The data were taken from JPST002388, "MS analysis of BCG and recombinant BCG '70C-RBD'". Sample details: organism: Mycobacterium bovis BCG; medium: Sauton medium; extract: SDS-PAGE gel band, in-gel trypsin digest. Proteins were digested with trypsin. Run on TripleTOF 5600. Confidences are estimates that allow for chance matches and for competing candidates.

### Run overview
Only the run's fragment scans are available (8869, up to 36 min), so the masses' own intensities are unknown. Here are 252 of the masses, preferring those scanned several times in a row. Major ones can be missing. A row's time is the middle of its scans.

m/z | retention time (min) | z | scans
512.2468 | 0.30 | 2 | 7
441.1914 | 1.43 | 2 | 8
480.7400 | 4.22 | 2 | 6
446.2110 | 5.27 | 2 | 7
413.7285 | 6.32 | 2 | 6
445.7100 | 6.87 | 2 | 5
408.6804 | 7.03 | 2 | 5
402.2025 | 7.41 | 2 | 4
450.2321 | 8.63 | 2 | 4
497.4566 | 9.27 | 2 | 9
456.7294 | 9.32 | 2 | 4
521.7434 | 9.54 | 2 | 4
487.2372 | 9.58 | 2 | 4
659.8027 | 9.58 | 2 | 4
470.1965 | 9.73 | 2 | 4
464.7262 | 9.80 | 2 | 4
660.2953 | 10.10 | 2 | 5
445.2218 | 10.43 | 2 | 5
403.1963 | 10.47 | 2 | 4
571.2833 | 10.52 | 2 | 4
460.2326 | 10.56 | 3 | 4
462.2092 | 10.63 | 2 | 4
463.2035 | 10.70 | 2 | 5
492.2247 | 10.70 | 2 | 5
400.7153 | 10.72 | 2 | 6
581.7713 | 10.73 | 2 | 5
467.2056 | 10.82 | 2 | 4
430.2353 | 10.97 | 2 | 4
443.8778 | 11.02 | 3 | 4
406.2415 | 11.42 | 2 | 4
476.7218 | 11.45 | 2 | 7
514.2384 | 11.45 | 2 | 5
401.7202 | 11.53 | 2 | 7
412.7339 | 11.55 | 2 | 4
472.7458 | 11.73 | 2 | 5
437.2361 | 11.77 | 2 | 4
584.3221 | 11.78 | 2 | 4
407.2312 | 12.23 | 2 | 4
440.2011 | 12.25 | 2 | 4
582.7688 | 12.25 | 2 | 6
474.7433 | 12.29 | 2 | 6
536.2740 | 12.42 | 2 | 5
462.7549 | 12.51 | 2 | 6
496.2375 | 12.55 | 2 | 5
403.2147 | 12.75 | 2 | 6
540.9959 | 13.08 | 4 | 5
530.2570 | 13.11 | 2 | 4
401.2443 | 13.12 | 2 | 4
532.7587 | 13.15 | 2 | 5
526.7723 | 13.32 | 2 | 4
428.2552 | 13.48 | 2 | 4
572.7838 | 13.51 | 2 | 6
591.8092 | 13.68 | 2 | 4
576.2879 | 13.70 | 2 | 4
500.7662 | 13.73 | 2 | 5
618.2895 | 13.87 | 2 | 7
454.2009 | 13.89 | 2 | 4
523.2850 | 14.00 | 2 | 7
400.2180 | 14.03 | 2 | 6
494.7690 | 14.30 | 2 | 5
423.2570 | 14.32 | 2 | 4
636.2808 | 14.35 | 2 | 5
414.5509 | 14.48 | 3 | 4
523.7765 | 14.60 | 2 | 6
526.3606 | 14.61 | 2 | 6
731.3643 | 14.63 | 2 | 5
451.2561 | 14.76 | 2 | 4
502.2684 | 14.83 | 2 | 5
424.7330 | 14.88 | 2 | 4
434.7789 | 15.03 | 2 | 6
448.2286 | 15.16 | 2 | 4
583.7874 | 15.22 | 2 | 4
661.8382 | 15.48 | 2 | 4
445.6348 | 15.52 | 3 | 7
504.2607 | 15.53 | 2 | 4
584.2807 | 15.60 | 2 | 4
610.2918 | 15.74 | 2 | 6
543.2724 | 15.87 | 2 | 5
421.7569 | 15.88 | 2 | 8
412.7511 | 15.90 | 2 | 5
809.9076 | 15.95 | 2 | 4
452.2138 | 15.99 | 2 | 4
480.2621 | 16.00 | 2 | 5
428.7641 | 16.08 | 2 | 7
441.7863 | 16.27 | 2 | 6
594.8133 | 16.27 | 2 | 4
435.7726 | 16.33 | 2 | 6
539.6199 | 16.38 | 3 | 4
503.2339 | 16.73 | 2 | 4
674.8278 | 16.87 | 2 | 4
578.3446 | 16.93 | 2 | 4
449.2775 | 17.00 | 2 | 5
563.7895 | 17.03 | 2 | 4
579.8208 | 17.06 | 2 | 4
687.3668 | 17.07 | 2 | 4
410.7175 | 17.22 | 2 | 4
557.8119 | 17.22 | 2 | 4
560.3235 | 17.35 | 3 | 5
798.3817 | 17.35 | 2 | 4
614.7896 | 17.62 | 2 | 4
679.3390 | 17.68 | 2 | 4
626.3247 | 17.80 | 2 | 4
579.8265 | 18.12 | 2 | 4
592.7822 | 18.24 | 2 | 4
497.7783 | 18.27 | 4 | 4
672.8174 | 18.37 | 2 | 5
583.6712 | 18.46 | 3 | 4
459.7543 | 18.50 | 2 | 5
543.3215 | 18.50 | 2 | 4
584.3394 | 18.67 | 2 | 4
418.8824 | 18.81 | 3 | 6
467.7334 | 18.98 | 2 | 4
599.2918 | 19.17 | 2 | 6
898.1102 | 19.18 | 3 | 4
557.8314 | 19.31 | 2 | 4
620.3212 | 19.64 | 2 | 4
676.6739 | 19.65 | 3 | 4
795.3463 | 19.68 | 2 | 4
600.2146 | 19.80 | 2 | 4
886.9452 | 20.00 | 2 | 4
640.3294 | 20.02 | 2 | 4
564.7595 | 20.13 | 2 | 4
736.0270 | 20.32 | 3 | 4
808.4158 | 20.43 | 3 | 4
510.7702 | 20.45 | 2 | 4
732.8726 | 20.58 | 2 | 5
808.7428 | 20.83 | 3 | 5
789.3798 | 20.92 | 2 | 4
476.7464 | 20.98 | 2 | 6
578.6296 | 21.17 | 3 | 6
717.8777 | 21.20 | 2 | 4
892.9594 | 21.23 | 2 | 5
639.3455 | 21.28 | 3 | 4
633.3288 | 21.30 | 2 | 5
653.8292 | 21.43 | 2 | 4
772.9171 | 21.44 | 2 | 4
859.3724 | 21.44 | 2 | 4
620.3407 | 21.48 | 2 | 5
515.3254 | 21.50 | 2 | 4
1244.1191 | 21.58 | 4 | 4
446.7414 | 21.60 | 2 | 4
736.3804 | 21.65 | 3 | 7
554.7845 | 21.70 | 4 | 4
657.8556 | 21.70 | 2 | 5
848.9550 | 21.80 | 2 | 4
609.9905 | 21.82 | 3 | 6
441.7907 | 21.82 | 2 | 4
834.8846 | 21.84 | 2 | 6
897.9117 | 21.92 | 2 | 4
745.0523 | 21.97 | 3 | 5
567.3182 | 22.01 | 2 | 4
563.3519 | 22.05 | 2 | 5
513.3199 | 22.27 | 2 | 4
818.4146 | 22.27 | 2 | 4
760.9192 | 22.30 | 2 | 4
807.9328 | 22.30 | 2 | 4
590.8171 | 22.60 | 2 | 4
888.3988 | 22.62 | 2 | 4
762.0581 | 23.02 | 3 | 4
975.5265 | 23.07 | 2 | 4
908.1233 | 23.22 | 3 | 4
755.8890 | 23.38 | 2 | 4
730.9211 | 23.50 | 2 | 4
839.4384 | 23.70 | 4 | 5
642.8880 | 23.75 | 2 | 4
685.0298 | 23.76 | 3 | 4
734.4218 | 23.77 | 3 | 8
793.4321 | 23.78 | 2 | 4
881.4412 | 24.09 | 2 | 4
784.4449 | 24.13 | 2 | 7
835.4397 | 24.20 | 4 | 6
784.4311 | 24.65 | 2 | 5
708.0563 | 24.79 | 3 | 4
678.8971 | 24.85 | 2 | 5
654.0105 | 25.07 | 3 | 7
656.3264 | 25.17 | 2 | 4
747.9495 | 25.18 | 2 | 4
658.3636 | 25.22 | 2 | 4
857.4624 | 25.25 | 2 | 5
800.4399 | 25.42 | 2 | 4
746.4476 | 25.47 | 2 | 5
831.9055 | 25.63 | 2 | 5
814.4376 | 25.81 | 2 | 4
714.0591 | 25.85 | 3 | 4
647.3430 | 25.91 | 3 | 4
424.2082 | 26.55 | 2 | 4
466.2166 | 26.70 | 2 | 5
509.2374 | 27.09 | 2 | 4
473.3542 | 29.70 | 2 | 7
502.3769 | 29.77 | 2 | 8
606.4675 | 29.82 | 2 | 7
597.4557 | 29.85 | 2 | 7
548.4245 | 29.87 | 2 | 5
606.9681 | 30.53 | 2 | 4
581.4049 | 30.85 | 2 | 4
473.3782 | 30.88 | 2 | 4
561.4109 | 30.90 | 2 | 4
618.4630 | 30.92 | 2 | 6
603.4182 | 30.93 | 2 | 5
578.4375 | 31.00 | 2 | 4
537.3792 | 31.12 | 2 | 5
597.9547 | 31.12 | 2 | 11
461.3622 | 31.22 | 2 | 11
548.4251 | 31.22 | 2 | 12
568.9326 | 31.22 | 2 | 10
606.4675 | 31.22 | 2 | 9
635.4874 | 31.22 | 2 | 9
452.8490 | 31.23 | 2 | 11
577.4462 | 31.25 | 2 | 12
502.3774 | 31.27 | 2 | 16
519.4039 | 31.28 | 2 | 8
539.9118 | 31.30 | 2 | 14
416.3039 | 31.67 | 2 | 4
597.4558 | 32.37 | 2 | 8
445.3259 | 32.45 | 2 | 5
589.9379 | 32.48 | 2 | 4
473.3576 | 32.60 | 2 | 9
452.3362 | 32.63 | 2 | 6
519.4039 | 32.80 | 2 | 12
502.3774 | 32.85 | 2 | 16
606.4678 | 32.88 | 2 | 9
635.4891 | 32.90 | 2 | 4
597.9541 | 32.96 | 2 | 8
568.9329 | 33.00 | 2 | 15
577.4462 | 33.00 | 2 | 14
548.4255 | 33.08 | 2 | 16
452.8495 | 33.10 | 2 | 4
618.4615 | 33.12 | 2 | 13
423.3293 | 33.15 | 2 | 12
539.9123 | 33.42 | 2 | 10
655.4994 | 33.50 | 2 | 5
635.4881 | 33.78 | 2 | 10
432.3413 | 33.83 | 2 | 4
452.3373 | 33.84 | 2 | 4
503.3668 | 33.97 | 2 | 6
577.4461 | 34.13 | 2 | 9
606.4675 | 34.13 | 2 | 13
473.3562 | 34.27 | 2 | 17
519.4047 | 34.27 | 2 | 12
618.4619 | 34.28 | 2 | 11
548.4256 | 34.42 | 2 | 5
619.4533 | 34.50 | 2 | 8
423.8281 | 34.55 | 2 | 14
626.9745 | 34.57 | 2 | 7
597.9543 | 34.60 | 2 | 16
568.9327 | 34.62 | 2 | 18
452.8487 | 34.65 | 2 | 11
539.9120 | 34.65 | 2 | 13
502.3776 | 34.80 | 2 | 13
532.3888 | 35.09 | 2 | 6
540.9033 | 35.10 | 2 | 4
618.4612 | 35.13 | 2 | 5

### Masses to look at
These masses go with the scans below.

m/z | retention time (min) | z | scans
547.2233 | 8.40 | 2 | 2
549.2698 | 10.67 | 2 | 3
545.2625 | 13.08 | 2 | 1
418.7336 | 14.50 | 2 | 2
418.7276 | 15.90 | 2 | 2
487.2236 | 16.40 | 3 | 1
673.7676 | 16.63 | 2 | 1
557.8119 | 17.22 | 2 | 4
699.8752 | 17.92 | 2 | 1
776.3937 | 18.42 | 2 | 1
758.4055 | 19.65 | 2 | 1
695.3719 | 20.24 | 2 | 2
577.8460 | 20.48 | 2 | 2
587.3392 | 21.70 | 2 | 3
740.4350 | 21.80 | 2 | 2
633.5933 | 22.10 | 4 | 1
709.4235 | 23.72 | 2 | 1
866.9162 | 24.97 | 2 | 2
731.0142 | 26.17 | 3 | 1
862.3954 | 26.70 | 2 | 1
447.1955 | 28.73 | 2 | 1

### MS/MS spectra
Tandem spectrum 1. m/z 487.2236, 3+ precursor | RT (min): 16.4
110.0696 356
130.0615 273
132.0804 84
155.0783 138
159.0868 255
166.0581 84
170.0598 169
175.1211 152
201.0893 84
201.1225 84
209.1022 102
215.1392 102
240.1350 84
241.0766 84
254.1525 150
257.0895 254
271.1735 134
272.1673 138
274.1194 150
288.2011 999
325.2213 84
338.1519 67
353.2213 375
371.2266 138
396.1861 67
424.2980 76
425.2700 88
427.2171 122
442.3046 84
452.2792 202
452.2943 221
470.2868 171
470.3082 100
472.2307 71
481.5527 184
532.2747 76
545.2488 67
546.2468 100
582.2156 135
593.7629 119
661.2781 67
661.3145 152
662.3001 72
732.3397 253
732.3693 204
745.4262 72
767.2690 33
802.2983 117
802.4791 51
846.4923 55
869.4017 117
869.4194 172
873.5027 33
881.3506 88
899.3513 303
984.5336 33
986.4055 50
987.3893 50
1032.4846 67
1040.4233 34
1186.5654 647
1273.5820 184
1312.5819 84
Best hit: WSPGYHAEEDLR (0.99)
Labelled peaks: 110.0696 -> imm H | 175.1211 -> y1 | 271.1735 -> y2-NH3 | 274.1194 -> b2 | 288.2011 -> y2 | 396.1861 -> y10^3 | 481.5527 -> precursor-NH3^3 | 532.2747 -> y4 | 545.2488 -> y9^2 | 661.3145 -> y5 | 732.3397 -> y6 | 869.4194 -> y7 | 1032.4846 -> y8 | 1186.5654 -> y10 | 1273.5820 -> y11

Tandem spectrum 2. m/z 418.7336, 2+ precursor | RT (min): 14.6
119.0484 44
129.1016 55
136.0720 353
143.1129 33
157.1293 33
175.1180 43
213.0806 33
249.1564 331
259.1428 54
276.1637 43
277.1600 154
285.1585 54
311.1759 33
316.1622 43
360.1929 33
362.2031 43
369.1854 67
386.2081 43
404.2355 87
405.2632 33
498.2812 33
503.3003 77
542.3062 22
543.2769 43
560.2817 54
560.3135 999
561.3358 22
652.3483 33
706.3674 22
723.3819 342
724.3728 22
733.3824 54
Best hit: LYGVQTR (0.98)
Labelled peaks: 175.1180 -> y1 | 249.1564 -> a2 | 259.1428 -> b2-H2O | 276.1637 -> y2 | 277.1600 -> b2 | 285.1585 -> GVQ internal | 316.1622 -> b3-H2O | 386.2081 -> y3-H2O | 503.3003 -> y4 | 542.3062 -> y5-H2O | 560.3135 -> y5 | 723.3819 -> y6

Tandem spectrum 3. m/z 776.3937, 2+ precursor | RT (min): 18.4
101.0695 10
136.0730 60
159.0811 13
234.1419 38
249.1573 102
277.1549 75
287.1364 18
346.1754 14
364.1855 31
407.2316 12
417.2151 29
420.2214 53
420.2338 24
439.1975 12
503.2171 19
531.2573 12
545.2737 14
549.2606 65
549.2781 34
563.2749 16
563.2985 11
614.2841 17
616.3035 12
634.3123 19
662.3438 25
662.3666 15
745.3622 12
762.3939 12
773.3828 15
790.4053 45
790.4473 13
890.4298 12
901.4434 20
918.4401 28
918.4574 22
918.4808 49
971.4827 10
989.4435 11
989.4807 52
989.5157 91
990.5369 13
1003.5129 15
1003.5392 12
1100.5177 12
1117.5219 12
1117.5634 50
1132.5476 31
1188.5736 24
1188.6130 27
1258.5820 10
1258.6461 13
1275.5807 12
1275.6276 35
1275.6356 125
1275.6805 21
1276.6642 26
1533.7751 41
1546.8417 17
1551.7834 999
Best hit: YLSAQAQQIEWSK (0.99)
Labelled peaks: 101.0695 -> imm Q | 136.0730 -> imm Y | 234.1419 -> y2 | 249.1573 -> a2 | 277.1549 -> b2 | 346.1754 -> b3-H2O | 364.1855 -> b3 | 417.2151 -> b4-H2O | 420.2214 -> y3 | 531.2573 -> y4-H2O | 545.2737 -> b5-H2O | 549.2606 -> y4 | 563.2749 -> b5 | 616.3035 -> b6-H2O | 634.3123 -> b6 | 662.3438 -> y5 | 745.3622 -> b7-NH3 | 773.3828 -> y6-NH3 | 790.4053 -> y6 | 890.4298 -> b8 | 901.4434 -> y7-NH3 | 918.4574 -> y7 | 971.4827 -> y8-H2O | 989.5157 -> y8 | 1003.5129 -> b9 | 1100.5177 -> y9-NH3 | 1117.5634 -> y9 | 1132.5476 -> b10 | 1188.6130 -> y10 | 1258.5820 -> y11-NH3 | 1275.6356 -> y11

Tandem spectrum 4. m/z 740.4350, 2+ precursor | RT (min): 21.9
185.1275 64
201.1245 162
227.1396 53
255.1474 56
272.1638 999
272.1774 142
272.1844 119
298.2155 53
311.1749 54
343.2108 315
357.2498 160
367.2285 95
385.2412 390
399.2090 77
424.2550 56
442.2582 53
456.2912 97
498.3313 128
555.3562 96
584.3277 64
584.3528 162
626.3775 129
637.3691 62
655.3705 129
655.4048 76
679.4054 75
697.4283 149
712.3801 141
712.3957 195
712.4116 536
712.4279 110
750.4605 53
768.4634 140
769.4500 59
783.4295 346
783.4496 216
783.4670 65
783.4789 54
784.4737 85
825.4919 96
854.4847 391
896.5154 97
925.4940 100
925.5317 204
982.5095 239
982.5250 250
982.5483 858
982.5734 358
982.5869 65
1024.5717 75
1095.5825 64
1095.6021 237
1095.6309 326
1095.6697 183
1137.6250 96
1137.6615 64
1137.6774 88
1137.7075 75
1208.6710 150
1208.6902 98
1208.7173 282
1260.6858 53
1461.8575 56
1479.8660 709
Best hit: SLAIIGAAAGAQLAPR (0.99)
Labelled peaks: 185.1275 -> LA internal | 201.1245 -> b2 | 255.1474 -> y2-NH3 | 272.1638 -> b3 | 298.2155 -> LAI internal | 343.2108 -> y3 | 357.2498 -> a4 | 367.2285 -> b4-H2O | 385.2412 -> b4 | 456.2912 -> y4 | 498.3313 -> b5 | 555.3562 -> b6 | 584.3528 -> y5 | 679.4054 -> b8-H2O | 697.4283 -> b8 | 712.4116 -> y7 | 750.4605 -> b9-H2O | 768.4634 -> b9 | 783.4496 -> y8 | 825.4919 -> b10 | 854.4847 -> y9 | 896.5154 -> b11 | 925.5317 -> y10 | 982.5483 -> y11 | 1024.5717 -> b12 | 1095.6309 -> y12 | 1137.6615 -> b13 | 1208.6902 -> b14 | 1208.7173 -> y13 | 1479.8660 -> precursor

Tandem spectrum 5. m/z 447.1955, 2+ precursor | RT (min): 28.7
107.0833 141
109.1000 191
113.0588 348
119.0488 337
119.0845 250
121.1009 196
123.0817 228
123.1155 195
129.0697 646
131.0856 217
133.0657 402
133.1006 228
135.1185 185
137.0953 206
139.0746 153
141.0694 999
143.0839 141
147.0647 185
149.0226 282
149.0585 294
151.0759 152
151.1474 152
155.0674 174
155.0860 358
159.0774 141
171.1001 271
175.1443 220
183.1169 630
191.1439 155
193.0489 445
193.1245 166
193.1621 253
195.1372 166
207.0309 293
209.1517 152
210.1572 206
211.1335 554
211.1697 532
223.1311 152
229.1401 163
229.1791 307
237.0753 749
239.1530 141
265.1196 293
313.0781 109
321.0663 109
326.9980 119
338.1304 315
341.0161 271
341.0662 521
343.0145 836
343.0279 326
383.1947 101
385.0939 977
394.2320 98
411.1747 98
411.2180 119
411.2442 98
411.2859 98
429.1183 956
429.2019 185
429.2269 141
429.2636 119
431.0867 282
Best hit: unknown

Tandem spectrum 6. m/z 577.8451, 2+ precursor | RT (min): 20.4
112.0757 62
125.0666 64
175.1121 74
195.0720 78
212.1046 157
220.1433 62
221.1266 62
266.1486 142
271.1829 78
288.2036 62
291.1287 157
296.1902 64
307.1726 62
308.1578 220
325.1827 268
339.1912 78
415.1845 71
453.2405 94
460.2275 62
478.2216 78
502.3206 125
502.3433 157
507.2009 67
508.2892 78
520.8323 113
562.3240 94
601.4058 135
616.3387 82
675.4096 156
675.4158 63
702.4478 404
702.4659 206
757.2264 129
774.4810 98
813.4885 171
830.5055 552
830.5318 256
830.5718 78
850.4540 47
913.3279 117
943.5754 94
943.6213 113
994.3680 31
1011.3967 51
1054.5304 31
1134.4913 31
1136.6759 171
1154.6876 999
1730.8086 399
Best hit: NPIQTVTLLR (0.99)
Labelled peaks: 212.1046 -> b2 | 288.2036 -> y2 | 307.1726 -> b3-H2O | 308.1578 -> b3-NH3 | 325.1827 -> b3 | 453.2405 -> b4 | 502.3433 -> y4 | 520.8323 -> y9^2 | 601.4058 -> y5 | 702.4478 -> y6 | 813.4885 -> y7-NH3 | 830.5055 -> y7 | 850.4540 -> b8-NH3 | 943.5754 -> y8 | 1154.6876 -> precursor

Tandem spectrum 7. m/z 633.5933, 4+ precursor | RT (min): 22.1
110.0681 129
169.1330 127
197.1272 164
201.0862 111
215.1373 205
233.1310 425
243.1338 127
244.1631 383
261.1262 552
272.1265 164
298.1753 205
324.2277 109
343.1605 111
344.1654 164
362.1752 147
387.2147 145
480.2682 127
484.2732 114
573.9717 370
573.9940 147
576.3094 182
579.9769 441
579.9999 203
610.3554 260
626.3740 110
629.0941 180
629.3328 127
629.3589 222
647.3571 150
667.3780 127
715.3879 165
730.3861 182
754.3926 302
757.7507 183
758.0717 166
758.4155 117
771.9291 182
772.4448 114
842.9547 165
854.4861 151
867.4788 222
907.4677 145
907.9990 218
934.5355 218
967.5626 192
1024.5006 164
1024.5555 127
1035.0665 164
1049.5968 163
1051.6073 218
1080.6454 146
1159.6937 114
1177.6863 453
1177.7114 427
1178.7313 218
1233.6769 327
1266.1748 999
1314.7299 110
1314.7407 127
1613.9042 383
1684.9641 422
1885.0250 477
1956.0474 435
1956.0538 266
Best hit: M(ox)LTTLAAEAALDHPLLVERPEPK (0.99)
Labelled peaks: 197.1272 -> b2-CH4SO | 201.0862 -> AE internal | 215.1373 -> LT internal | 233.1310 -> a2 | 244.1631 -> y2 | 261.1262 -> b2 | 272.1265 -> AAE internal | 298.1753 -> b3-CH4SO | 324.2277 -> PLL internal | 343.1605 -> AAEA internal | 344.1654 -> b3-H2O | 362.1752 -> b3 | 484.2732 -> y8^2 | 576.3094 -> b5 | 626.3740 -> y5 | 629.0941 -> precursor-H2O^4 | 629.3328 -> precursor-NH3^4 | 715.3879 -> y12^2 | 757.7507 -> y21^3 | 771.9291 -> y13^2 | 854.4861 -> y7 | 967.5626 -> y8 | 1035.0665 -> y19^2 | 1080.6454 -> y9 | 1159.6937 -> y10-H2O | 1177.6863 -> y10 | 1266.1748 -> precursor^2 | 1314.7407 -> y11 | 1613.9042 -> y14 | 1684.9641 -> y15 | 1885.0250 -> y17 | 1956.0538 -> y18

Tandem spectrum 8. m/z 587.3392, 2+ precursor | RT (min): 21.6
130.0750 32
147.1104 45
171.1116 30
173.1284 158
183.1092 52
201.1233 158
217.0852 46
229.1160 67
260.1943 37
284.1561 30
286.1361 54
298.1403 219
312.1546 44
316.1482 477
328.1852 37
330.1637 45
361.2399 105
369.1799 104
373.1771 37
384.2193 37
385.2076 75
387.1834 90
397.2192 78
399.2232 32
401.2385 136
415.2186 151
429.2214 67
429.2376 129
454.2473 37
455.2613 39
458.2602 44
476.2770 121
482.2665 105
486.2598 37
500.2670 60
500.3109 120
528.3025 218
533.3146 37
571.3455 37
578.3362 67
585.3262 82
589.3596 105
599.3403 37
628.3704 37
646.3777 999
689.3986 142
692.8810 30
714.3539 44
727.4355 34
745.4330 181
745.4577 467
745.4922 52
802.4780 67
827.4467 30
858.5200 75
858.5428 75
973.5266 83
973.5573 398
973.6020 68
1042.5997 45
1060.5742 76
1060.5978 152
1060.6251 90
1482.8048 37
Best hit: LSDLVGLDTLK (0.99)
Labelled peaks: 147.1104 -> y1 | 171.1116 -> GL internal | 173.1284 -> a2 | 183.1092 -> b2-H2O | 201.1233 -> b2 | 260.1943 -> y2 | 298.1403 -> b3-H2O | 312.1546 -> LDT-H2O internal | 316.1482 -> b3 | 328.1852 -> DLV internal | 330.1637 -> LDT internal | 361.2399 -> y3 | 385.2076 -> DLVG internal | 401.2385 -> a4 | 415.2186 -> SDLV internal | 429.2376 -> b4 | 458.2602 -> y4-H2O | 476.2770 -> y4 | 500.3109 -> a5 | 528.3025 -> b5 | 571.3455 -> y5-H2O | 578.3362 -> precursor-H2O^2 | 585.3262 -> b6 | 589.3596 -> y5 | 628.3704 -> y6-H2O | 646.3777 -> y6 | 727.4355 -> y7-H2O | 745.4577 -> y7 | 858.5200 -> y8 | 973.5573 -> y9 | 1060.5978 -> y10

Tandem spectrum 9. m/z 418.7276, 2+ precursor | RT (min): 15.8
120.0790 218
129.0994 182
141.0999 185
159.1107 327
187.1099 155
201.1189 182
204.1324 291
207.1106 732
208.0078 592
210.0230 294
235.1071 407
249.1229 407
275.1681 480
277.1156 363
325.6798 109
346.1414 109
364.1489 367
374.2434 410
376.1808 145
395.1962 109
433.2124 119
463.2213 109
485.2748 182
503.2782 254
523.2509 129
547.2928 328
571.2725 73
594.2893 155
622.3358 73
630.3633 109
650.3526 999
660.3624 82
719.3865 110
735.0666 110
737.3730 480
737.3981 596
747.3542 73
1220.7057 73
Best hit: VSFEVAGK (0.99)
Labelled peaks: 120.0790 -> imm F | 159.1107 -> a2 | 187.1099 -> b2 | 204.1324 -> y2 | 235.1071 -> SF internal | 275.1681 -> y3 | 325.6798 -> y6^2 | 346.1414 -> SFE-H2O internal | 364.1489 -> SFE internal | 374.2434 -> y4 | 463.2213 -> b4 | 485.2748 -> y5-H2O | 503.2782 -> y5 | 650.3526 -> y6 | 719.3865 -> y7-H2O | 737.3730 -> y7

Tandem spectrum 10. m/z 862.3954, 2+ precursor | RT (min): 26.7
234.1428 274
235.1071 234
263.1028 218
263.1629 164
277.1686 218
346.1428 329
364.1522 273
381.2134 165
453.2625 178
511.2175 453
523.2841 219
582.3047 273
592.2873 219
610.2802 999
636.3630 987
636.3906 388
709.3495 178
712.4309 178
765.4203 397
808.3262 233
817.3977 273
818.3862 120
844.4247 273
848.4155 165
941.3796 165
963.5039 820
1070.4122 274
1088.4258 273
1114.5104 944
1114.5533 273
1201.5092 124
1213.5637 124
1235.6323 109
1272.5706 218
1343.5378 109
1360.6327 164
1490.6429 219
Best hit: DFTFVC(triox)PTEIAAFSK (0.90)
Labelled peaks: 234.1428 -> y2 | 235.1071 -> a2 | 263.1028 -> b2 | 346.1428 -> b3-H2O | 364.1522 -> b3 | 381.2134 -> y3 | 511.2175 -> b4 | 523.2841 -> y5 | 592.2873 -> b5-H2O | 610.2802 -> b5 | 636.3630 -> y6 | 765.4203 -> y7 | 941.3796 -> b8-H2O | 963.5039 -> y9 | 1070.4122 -> b9-H2O | 1088.4258 -> b9 | 1114.5104 -> y10 | 1201.5092 -> b10 | 1213.5637 -> y11 | 1272.5706 -> b11 | 1360.6327 -> y12 | 1490.6429 -> b13

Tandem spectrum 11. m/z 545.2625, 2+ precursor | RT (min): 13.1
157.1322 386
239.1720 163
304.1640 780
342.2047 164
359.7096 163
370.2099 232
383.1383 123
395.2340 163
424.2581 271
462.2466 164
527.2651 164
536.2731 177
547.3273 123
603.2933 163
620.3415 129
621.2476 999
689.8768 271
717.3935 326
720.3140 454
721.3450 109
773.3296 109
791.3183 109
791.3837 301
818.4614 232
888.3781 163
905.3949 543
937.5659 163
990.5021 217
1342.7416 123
Best hit: ALNAVSDDER (0.85); else something else (0.15)
Labelled peaks: 157.1322 -> a2 | 304.1640 -> y2 | 370.2099 -> b4 | 621.2476 -> y5 | 720.3140 -> y6 | 773.3296 -> y7-H2O | 888.3781 -> y8-NH3 | 905.3949 -> y8

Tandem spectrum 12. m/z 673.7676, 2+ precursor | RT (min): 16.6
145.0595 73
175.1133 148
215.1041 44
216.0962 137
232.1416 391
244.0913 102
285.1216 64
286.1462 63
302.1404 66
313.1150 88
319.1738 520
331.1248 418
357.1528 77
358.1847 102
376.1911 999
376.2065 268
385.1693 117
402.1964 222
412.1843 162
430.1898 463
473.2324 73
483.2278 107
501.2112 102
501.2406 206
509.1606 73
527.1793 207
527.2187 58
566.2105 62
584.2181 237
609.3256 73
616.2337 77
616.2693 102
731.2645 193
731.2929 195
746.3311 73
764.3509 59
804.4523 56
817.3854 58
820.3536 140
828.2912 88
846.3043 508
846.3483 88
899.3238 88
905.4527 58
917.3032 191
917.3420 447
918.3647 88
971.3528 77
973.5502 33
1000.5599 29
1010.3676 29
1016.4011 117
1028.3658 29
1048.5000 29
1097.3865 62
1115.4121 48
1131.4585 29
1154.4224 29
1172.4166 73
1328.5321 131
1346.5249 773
Best hit: SGADVADFGC(triox)GSGR (0.90)
Labelled peaks: 145.0595 -> b2 | 215.1041 -> DV internal | 216.0962 -> b3 | 232.1416 -> y2 | 244.0913 -> GAD internal | 302.1404 -> y3-NH3 | 313.1150 -> b4-H2O | 319.1738 -> y3 | 331.1248 -> b4 | 358.1847 -> y4-H2O | 376.1911 -> y4 | 402.1964 -> a5 | 412.1843 -> b5-H2O | 430.1898 -> b5 | 483.2278 -> b6-H2O | 527.1793 -> y5 | 584.2181 -> y6 | 616.2693 -> b7 | 731.2645 -> y7 | 820.3536 -> b9 | 828.2912 -> y8-H2O | 846.3043 -> y8 | 899.3238 -> y9-H2O | 917.3420 -> y9 | 971.3528 -> b10 | 1010.3676 -> b11-H2O | 1016.4011 -> y10 | 1028.3658 -> b11 | 1097.3865 -> b12-H2O | 1115.4121 -> b12 | 1131.4585 -> y11 | 1154.4224 -> b13-H2O | 1172.4166 -> b13 | 1346.5249 -> precursor

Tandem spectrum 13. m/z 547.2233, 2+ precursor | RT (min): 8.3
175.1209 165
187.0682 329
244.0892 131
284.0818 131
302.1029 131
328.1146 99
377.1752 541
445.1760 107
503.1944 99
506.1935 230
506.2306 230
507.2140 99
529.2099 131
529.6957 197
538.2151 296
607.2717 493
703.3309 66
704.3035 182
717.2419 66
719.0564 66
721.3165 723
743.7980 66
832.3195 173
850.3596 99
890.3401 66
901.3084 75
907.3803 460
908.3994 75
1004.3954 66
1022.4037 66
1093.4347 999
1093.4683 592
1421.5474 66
Best hit: ADGENTESDR (0.99)
Labelled peaks: 175.1209 -> y1 | 187.0682 -> b2 | 244.0892 -> b3 | 377.1752 -> y3 | 503.1944 -> y9-NH3^2 | 506.2306 -> y4 | 538.2151 -> precursor-H2O^2 | 607.2717 -> y5 | 721.3165 -> y6 | 850.3596 -> y7 | 890.3401 -> y8-NH3 | 901.3084 -> b9-H2O | 907.3803 -> y8 | 1004.3954 -> y9-H2O | 1022.4037 -> y9

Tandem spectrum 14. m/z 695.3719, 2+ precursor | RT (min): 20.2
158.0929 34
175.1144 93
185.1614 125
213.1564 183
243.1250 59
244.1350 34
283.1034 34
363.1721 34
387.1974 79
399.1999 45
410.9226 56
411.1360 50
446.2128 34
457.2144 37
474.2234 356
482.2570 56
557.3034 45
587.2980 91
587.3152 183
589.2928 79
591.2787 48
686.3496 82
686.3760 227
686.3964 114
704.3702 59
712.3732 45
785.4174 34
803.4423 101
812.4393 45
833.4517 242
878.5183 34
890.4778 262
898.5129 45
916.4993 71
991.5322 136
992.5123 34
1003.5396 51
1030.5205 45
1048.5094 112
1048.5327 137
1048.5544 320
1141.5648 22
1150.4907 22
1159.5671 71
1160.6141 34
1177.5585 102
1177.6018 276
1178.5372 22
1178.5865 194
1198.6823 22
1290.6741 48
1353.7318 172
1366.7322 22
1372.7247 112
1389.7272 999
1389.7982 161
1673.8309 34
Best hit: VLEGTGFVISPDR (0.99)
Labelled peaks: 158.0929 -> y1-NH3 | 185.1614 -> a2 | 213.1564 -> b2 | 387.1974 -> y3 | 474.2234 -> y4 | 482.2570 -> b5-H2O | 557.3034 -> b6 | 587.3152 -> y5 | 589.2928 -> y11^2 | 686.3496 -> b7-H2O | 686.3760 -> y6 | 704.3702 -> b7 | 785.4174 -> b8-H2O | 803.4423 -> b8 | 833.4517 -> y7 | 890.4778 -> y8 | 898.5129 -> b9-H2O | 916.4993 -> b9 | 991.5322 -> y9 | 1003.5396 -> b10 | 1030.5205 -> y10-H2O | 1048.5327 -> y10 | 1159.5671 -> y11-H2O | 1177.6018 -> y11 | 1290.6741 -> y12

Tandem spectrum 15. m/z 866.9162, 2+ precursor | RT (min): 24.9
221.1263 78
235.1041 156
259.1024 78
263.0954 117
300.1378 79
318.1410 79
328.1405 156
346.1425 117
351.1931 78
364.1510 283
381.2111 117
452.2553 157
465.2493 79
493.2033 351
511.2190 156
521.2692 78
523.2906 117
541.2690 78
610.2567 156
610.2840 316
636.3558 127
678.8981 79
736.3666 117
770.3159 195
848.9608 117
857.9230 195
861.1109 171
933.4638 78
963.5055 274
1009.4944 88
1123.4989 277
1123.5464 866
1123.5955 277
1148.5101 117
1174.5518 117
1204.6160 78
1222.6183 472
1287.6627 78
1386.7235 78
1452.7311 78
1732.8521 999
Relative to scan 10, this peptide measures about 9.04 Da heavier. The peaks in common include scan 10's b3, b4, b5, y3, y5 and y9. Shifted by that mass: that scan's y10 to 1123.5464, y11 to 1222.6183.
Best hit: DFTFVC(cam)PTEIAAFSK (0.99)
Labelled peaks: 235.1041 -> a2 | 346.1425 -> b3-H2O | 364.1510 -> b3 | 381.2111 -> y3 | 452.2553 -> y4 | 493.2033 -> b4-H2O | 511.2190 -> b4 | 523.2906 -> y5 | 610.2840 -> b5 | 770.3159 -> b6 | 857.9230 -> precursor-H2O^2 | 963.5055 -> y9 | 1123.5464 -> y10 | 1204.6160 -> y11-H2O | 1222.6183 -> y11 | 1452.7311 -> y13-H2O

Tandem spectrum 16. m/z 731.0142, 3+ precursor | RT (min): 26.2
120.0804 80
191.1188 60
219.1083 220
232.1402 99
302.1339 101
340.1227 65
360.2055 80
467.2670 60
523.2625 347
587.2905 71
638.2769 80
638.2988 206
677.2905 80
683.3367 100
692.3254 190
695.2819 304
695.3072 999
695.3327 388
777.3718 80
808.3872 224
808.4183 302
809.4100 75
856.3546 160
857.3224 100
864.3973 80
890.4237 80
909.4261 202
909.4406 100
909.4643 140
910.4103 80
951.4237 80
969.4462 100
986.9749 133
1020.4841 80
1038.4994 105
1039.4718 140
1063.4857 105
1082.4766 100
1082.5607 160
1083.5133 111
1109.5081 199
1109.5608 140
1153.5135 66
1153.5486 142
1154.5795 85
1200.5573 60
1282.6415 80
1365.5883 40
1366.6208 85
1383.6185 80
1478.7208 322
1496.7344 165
Best hit: AFSSGGSFDLIAETIGDYQGR (0.99)
Labelled peaks: 120.0804 -> imm F | 191.1188 -> a2 | 232.1402 -> y2 | 302.1339 -> AET internal | 360.2055 -> y3 | 523.2625 -> y4 | 638.2988 -> y5 | 677.2905 -> y6-H2O | 695.3072 -> y6 | 808.3872 -> y7 | 856.3546 -> b9 | 909.4406 -> y8 | 951.4237 -> b10-H2O | 969.4462 -> b10 | 986.9749 -> y19^2 | 1020.4841 -> y9-H2O | 1038.4994 -> y9 | 1109.5081 -> y10 | 1153.5486 -> b12 | 1383.6185 -> b14 | 1478.7208 -> b15-H2O | 1496.7344 -> b15

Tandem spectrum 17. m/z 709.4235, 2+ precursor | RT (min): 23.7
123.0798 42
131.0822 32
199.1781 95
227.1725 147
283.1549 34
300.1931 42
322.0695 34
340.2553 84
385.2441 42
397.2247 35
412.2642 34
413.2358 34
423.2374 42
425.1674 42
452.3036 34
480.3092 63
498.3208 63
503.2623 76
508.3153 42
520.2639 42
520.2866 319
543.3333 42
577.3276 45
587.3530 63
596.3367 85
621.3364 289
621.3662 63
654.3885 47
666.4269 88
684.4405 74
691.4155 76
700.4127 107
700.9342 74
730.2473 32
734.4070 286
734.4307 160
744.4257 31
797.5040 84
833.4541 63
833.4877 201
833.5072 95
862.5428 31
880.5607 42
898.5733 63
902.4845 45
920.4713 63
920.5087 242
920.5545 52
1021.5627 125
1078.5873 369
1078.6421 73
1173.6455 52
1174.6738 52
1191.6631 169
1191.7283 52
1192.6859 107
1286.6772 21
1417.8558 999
Best hit: LLLGTSVLTPTFR (0.99)
Labelled peaks: 199.1781 -> a2 | 227.1725 -> b2 | 300.1931 -> SVL internal | 340.2553 -> b3 | 385.2441 -> LLGT internal | 413.2358 -> LTPT internal | 423.2374 -> y3 | 480.3092 -> b5-H2O | 498.3208 -> b5 | 503.2623 -> y4-NH3 | 520.2866 -> y4 | 596.3367 -> y11^2 | 621.3364 -> y5 | 666.4269 -> b7-H2O | 684.4405 -> b7 | 700.4127 -> precursor-H2O^2 | 734.4307 -> y6 | 797.5040 -> b8 | 833.4877 -> y7 | 880.5607 -> b9-H2O | 898.5733 -> b9 | 920.5087 -> y8 | 1021.5627 -> y9 | 1078.5873 -> y10 | 1078.6421 -> b11-H2O | 1173.6455 -> y11-H2O | 1191.6631 -> y11

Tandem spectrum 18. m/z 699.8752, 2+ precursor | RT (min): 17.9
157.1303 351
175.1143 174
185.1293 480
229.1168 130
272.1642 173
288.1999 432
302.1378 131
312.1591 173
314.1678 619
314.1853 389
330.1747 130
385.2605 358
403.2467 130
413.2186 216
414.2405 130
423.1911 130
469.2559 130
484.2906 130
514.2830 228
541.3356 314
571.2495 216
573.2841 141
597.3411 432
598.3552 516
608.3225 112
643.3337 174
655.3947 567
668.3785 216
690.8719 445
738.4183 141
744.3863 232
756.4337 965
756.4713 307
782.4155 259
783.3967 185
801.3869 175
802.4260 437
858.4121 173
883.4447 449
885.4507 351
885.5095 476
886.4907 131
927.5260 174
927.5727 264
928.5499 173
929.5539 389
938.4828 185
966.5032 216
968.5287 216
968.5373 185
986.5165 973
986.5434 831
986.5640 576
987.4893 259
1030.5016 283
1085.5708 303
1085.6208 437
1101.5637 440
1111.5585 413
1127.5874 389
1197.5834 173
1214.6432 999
Best hit: AIEVTETGGPGVLR (0.90)
Labelled peaks: 157.1303 -> a2 | 175.1143 -> y1 | 185.1293 -> b2 | 229.1168 -> EV internal | 288.1999 -> y2 | 314.1678 -> b3 | 514.2830 -> b5 | 541.3356 -> y5 | 598.3552 -> y6 | 643.3337 -> b6 | 655.3947 -> y7 | 690.8719 -> precursor-H2O^2 | 738.4183 -> y8-H2O | 744.3863 -> b7 | 756.4337 -> y8 | 783.3967 -> b8-H2O | 801.3869 -> b8 | 858.4121 -> b9 | 968.5287 -> y10-H2O | 986.5165 -> y10 | 1085.5708 -> y11 | 1111.5585 -> b12 | 1197.5834 -> y12-NH3 | 1214.6432 -> y12

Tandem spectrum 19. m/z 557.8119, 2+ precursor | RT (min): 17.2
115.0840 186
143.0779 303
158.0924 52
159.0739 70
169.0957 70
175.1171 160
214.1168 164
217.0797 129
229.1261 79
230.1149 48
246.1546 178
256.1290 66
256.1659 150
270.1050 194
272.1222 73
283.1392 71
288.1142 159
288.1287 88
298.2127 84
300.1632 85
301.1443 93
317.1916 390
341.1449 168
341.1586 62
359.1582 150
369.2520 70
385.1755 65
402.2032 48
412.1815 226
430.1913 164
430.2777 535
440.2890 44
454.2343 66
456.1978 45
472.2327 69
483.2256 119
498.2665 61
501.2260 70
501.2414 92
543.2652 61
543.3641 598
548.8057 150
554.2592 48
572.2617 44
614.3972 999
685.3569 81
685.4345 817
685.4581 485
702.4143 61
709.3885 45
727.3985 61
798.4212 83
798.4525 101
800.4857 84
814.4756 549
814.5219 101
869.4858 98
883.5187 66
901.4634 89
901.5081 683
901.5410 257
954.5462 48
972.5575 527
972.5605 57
Best hit: AAASEAALLAAR (0.99)
Labelled peaks: 158.0924 -> y1-NH3 | 175.1171 -> y1 | 214.1168 -> b3 | 217.0797 -> SE internal | 229.1261 -> y2-NH3 | 230.1149 -> AAS internal | 246.1546 -> y2 | 256.1659 -> AAL internal | 272.1222 -> EAA internal | 283.1392 -> b4-H2O | 298.2127 -> ALL internal | 300.1632 -> y3-NH3 | 317.1916 -> y3 | 412.1815 -> b5-H2O | 430.1913 -> b5 | 430.2777 -> y4 | 483.2256 -> b6-H2O | 501.2260 -> b6 | 543.3641 -> y5 | 548.8057 -> precursor-H2O^2 | 554.2592 -> b7-H2O | 572.2617 -> b7 | 614.3972 -> y6 | 685.3569 -> b8 | 685.4345 -> y7 | 798.4212 -> b9 | 814.4756 -> y8 | 869.4858 -> b10 | 901.5081 -> y9 | 954.5462 -> y10-H2O | 972.5575 -> y10

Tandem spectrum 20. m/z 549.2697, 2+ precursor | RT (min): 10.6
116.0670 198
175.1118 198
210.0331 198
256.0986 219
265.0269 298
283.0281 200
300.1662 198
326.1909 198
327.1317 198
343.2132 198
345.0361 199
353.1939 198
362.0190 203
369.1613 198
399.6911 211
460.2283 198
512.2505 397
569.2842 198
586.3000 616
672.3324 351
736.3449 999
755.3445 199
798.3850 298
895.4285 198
Best hit: (ac)-TRPDNEPAR (0.90)
Labelled peaks: 300.1662 -> b2 | 326.1909 -> y3-NH3 | 327.1317 -> PDN internal | 343.2132 -> y3 | 369.1613 -> b6-H2O^2 | 399.6911 -> y7^2 | 512.2505 -> b4 | 569.2842 -> y5-NH3 | 586.3000 -> y5 | 755.3445 -> b6 | 798.3850 -> y7

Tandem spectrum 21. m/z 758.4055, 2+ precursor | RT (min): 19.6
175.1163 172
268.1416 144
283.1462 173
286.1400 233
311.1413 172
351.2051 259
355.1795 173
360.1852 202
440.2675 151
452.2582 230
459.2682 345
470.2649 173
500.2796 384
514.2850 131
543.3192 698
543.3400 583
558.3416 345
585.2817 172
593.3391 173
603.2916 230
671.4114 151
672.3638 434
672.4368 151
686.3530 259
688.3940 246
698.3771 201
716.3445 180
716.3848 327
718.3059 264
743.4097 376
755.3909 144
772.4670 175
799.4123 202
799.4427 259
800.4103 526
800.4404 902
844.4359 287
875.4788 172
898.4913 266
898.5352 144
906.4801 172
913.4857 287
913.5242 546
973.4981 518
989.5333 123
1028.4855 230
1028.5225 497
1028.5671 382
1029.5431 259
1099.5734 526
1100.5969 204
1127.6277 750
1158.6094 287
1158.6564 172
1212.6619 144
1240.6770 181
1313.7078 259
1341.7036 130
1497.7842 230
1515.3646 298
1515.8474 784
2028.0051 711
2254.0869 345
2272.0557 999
Best hit: TTTLADLGAEPSAIR (0.99)
Labelled peaks: 175.1163 -> y1 | 286.1400 -> b3-H2O | 470.2649 -> b5-H2O | 543.3192 -> y5 | 585.2817 -> b6-H2O | 603.2916 -> b6 | 672.3638 -> y6 | 698.3771 -> b7-H2O | 716.3848 -> b7 | 743.4097 -> y7 | 755.3909 -> b8-H2O | 800.4404 -> y8 | 844.4359 -> b9 | 913.5242 -> y9 | 973.4981 -> b10 | 1028.5225 -> y10 | 1099.5734 -> y11 | 1212.6619 -> y12 | 1313.7078 -> y13 | 1341.7036 -> b14

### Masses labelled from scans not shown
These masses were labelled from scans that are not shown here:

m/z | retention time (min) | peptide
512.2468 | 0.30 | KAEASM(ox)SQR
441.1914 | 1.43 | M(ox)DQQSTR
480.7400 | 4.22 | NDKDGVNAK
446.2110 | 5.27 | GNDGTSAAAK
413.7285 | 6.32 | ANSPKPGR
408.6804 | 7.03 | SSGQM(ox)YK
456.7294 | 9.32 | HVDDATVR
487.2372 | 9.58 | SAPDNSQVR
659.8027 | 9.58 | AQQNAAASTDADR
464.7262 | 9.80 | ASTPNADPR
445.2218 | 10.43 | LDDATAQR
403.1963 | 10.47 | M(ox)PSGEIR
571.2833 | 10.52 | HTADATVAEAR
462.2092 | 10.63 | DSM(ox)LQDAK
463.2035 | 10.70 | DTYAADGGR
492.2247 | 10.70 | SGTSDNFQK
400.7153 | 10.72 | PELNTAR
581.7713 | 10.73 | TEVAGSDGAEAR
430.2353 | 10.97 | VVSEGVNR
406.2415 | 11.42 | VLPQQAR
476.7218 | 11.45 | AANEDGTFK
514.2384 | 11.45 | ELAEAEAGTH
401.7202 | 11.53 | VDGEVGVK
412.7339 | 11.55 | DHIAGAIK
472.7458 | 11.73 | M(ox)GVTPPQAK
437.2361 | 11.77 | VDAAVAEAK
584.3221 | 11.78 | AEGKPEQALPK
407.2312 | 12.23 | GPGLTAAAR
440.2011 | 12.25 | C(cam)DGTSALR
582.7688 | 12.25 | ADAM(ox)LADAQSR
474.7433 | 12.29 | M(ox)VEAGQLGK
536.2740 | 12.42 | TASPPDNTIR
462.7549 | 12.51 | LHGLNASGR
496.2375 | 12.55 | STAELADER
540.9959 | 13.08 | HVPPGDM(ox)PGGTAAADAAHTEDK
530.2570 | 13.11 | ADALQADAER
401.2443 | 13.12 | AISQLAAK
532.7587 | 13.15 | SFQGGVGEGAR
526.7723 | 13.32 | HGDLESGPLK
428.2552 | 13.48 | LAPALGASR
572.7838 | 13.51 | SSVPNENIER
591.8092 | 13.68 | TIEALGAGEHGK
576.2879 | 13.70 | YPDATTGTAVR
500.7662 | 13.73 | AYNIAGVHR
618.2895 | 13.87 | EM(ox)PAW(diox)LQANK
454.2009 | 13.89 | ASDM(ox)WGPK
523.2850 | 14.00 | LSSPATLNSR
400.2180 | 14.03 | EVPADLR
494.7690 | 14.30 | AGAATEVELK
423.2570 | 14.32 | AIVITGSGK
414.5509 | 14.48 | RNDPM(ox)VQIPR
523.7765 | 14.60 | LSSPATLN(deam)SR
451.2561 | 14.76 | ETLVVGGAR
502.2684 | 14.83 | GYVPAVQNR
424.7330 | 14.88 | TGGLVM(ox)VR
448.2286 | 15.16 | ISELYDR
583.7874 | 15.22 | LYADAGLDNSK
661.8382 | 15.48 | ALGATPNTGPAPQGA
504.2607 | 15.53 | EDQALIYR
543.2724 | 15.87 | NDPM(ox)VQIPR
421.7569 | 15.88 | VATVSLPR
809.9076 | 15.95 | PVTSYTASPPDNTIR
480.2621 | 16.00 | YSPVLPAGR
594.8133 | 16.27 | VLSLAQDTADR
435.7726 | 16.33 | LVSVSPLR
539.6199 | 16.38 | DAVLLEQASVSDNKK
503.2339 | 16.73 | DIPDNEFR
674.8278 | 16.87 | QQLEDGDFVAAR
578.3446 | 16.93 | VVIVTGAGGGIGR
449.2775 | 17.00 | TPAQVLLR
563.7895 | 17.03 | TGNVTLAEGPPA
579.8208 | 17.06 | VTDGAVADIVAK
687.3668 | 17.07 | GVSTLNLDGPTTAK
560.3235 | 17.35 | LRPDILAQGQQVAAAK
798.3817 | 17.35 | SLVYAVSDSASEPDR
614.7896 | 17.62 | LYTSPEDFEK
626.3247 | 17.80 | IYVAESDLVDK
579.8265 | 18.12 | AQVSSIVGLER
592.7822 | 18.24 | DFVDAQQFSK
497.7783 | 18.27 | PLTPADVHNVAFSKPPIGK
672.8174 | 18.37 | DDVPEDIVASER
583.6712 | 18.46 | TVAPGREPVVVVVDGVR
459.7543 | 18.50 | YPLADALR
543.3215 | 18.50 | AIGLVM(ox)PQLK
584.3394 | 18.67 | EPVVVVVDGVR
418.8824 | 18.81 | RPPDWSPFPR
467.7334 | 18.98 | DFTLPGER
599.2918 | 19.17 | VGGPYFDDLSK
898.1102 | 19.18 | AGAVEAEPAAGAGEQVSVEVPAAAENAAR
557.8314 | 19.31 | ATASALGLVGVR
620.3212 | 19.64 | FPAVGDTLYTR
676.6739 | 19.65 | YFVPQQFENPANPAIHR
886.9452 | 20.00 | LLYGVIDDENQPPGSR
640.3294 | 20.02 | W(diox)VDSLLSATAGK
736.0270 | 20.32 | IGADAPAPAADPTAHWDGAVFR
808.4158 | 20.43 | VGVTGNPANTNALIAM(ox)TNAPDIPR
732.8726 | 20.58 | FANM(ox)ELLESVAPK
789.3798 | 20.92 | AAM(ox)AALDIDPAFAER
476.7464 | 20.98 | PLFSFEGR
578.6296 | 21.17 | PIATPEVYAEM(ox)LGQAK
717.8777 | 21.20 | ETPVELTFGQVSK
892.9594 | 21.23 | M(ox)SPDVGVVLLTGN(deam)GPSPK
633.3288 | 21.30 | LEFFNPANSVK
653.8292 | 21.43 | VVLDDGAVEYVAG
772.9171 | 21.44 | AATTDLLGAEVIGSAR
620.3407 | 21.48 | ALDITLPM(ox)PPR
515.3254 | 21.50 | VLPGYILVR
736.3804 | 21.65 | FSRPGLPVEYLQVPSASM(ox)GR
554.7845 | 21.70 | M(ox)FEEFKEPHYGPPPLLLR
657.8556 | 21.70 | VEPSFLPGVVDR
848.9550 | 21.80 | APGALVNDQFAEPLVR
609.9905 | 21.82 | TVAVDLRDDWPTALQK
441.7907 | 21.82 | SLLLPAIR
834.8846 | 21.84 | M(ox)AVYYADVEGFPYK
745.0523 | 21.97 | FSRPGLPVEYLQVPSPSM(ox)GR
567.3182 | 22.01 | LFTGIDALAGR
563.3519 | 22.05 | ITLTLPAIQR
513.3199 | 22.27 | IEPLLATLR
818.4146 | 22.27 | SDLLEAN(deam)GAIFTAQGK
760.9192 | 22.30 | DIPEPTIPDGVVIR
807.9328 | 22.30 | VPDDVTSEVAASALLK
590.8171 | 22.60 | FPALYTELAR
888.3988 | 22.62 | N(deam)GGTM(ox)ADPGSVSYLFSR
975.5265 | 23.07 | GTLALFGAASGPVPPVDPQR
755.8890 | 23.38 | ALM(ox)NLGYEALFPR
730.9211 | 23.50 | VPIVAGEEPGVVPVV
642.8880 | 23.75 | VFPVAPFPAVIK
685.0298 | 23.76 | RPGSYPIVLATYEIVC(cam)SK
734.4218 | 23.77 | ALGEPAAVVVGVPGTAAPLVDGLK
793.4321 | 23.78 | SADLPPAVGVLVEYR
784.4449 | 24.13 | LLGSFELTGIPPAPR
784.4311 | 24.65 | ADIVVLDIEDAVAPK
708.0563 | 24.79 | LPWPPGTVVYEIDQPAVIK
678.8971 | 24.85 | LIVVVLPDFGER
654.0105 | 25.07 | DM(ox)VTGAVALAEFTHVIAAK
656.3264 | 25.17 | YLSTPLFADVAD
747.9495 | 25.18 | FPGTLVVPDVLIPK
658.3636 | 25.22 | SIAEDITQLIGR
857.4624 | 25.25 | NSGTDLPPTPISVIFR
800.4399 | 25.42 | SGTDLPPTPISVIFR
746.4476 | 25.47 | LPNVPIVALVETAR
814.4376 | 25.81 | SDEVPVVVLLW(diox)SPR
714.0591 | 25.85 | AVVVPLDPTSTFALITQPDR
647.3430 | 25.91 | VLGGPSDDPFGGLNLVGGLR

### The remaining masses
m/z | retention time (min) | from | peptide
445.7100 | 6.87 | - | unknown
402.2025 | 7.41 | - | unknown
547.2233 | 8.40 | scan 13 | ADGENTESDR
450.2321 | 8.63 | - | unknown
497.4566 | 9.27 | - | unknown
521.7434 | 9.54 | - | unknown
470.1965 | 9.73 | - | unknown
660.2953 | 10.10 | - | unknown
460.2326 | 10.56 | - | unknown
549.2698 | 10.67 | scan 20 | (ac)-TRPDNEPAR
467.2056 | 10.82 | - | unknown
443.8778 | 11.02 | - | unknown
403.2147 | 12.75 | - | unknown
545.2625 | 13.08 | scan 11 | ALNAVSDDER
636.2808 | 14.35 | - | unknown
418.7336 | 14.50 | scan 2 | LYGVQTR
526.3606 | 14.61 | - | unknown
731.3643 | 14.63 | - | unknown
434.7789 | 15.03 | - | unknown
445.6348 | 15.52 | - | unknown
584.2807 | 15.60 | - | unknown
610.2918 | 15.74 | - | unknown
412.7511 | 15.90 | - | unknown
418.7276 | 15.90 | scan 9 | VSFEVAGK
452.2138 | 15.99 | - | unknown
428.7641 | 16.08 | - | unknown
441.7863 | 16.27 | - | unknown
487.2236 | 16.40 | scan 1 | WSPGYHAEEDLR
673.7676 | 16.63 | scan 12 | SGADVADFGC(triox)GSGR
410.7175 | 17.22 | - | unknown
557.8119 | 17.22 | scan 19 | AAASEAALLAAR
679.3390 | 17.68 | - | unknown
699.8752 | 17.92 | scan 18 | AIEVTETGGPGVLR
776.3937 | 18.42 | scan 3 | YLSAQAQQIEWSK
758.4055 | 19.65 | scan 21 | TTTLADLGAEPSAIR
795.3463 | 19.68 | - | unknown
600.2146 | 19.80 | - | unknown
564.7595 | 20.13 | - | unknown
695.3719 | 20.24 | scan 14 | VLEGTGFVISPDR
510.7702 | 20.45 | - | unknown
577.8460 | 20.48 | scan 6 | NPIQTVTLLR
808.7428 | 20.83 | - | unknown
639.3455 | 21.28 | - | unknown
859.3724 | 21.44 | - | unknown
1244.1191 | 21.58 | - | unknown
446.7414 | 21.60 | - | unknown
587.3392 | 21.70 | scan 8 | LSDLVGLDTLK
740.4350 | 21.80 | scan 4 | SLAIIGAAAGAQLAPR
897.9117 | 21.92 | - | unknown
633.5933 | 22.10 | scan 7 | M(ox)LTTLAAEAALDHPLLVERPEPK
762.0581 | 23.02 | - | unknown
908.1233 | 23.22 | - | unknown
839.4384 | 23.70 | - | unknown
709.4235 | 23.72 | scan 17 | LLLGTSVLTPTFR
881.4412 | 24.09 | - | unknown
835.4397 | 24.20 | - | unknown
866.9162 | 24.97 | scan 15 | DFTFVC(cam)PTEIAAFSK
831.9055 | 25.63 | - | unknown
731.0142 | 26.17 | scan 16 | AFSSGGSFDLIAETIGDYQGR
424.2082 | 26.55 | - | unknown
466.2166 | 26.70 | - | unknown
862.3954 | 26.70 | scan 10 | DFTFVC(triox)PTEIAAFSK
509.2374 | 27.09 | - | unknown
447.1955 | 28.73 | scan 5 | unknown
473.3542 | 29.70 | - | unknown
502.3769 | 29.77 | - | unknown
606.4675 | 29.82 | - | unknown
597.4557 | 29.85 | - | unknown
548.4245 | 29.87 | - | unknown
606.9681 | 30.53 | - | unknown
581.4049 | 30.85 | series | likely an ethoxylated polymer, in a series with steps of C2H4O
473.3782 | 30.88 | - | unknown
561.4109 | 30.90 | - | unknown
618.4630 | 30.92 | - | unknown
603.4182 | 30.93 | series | likely an ethoxylated polymer, in a series with steps of C2H4O
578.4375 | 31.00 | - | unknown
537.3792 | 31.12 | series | likely an ethoxylated polymer, in a series with steps of C2H4O
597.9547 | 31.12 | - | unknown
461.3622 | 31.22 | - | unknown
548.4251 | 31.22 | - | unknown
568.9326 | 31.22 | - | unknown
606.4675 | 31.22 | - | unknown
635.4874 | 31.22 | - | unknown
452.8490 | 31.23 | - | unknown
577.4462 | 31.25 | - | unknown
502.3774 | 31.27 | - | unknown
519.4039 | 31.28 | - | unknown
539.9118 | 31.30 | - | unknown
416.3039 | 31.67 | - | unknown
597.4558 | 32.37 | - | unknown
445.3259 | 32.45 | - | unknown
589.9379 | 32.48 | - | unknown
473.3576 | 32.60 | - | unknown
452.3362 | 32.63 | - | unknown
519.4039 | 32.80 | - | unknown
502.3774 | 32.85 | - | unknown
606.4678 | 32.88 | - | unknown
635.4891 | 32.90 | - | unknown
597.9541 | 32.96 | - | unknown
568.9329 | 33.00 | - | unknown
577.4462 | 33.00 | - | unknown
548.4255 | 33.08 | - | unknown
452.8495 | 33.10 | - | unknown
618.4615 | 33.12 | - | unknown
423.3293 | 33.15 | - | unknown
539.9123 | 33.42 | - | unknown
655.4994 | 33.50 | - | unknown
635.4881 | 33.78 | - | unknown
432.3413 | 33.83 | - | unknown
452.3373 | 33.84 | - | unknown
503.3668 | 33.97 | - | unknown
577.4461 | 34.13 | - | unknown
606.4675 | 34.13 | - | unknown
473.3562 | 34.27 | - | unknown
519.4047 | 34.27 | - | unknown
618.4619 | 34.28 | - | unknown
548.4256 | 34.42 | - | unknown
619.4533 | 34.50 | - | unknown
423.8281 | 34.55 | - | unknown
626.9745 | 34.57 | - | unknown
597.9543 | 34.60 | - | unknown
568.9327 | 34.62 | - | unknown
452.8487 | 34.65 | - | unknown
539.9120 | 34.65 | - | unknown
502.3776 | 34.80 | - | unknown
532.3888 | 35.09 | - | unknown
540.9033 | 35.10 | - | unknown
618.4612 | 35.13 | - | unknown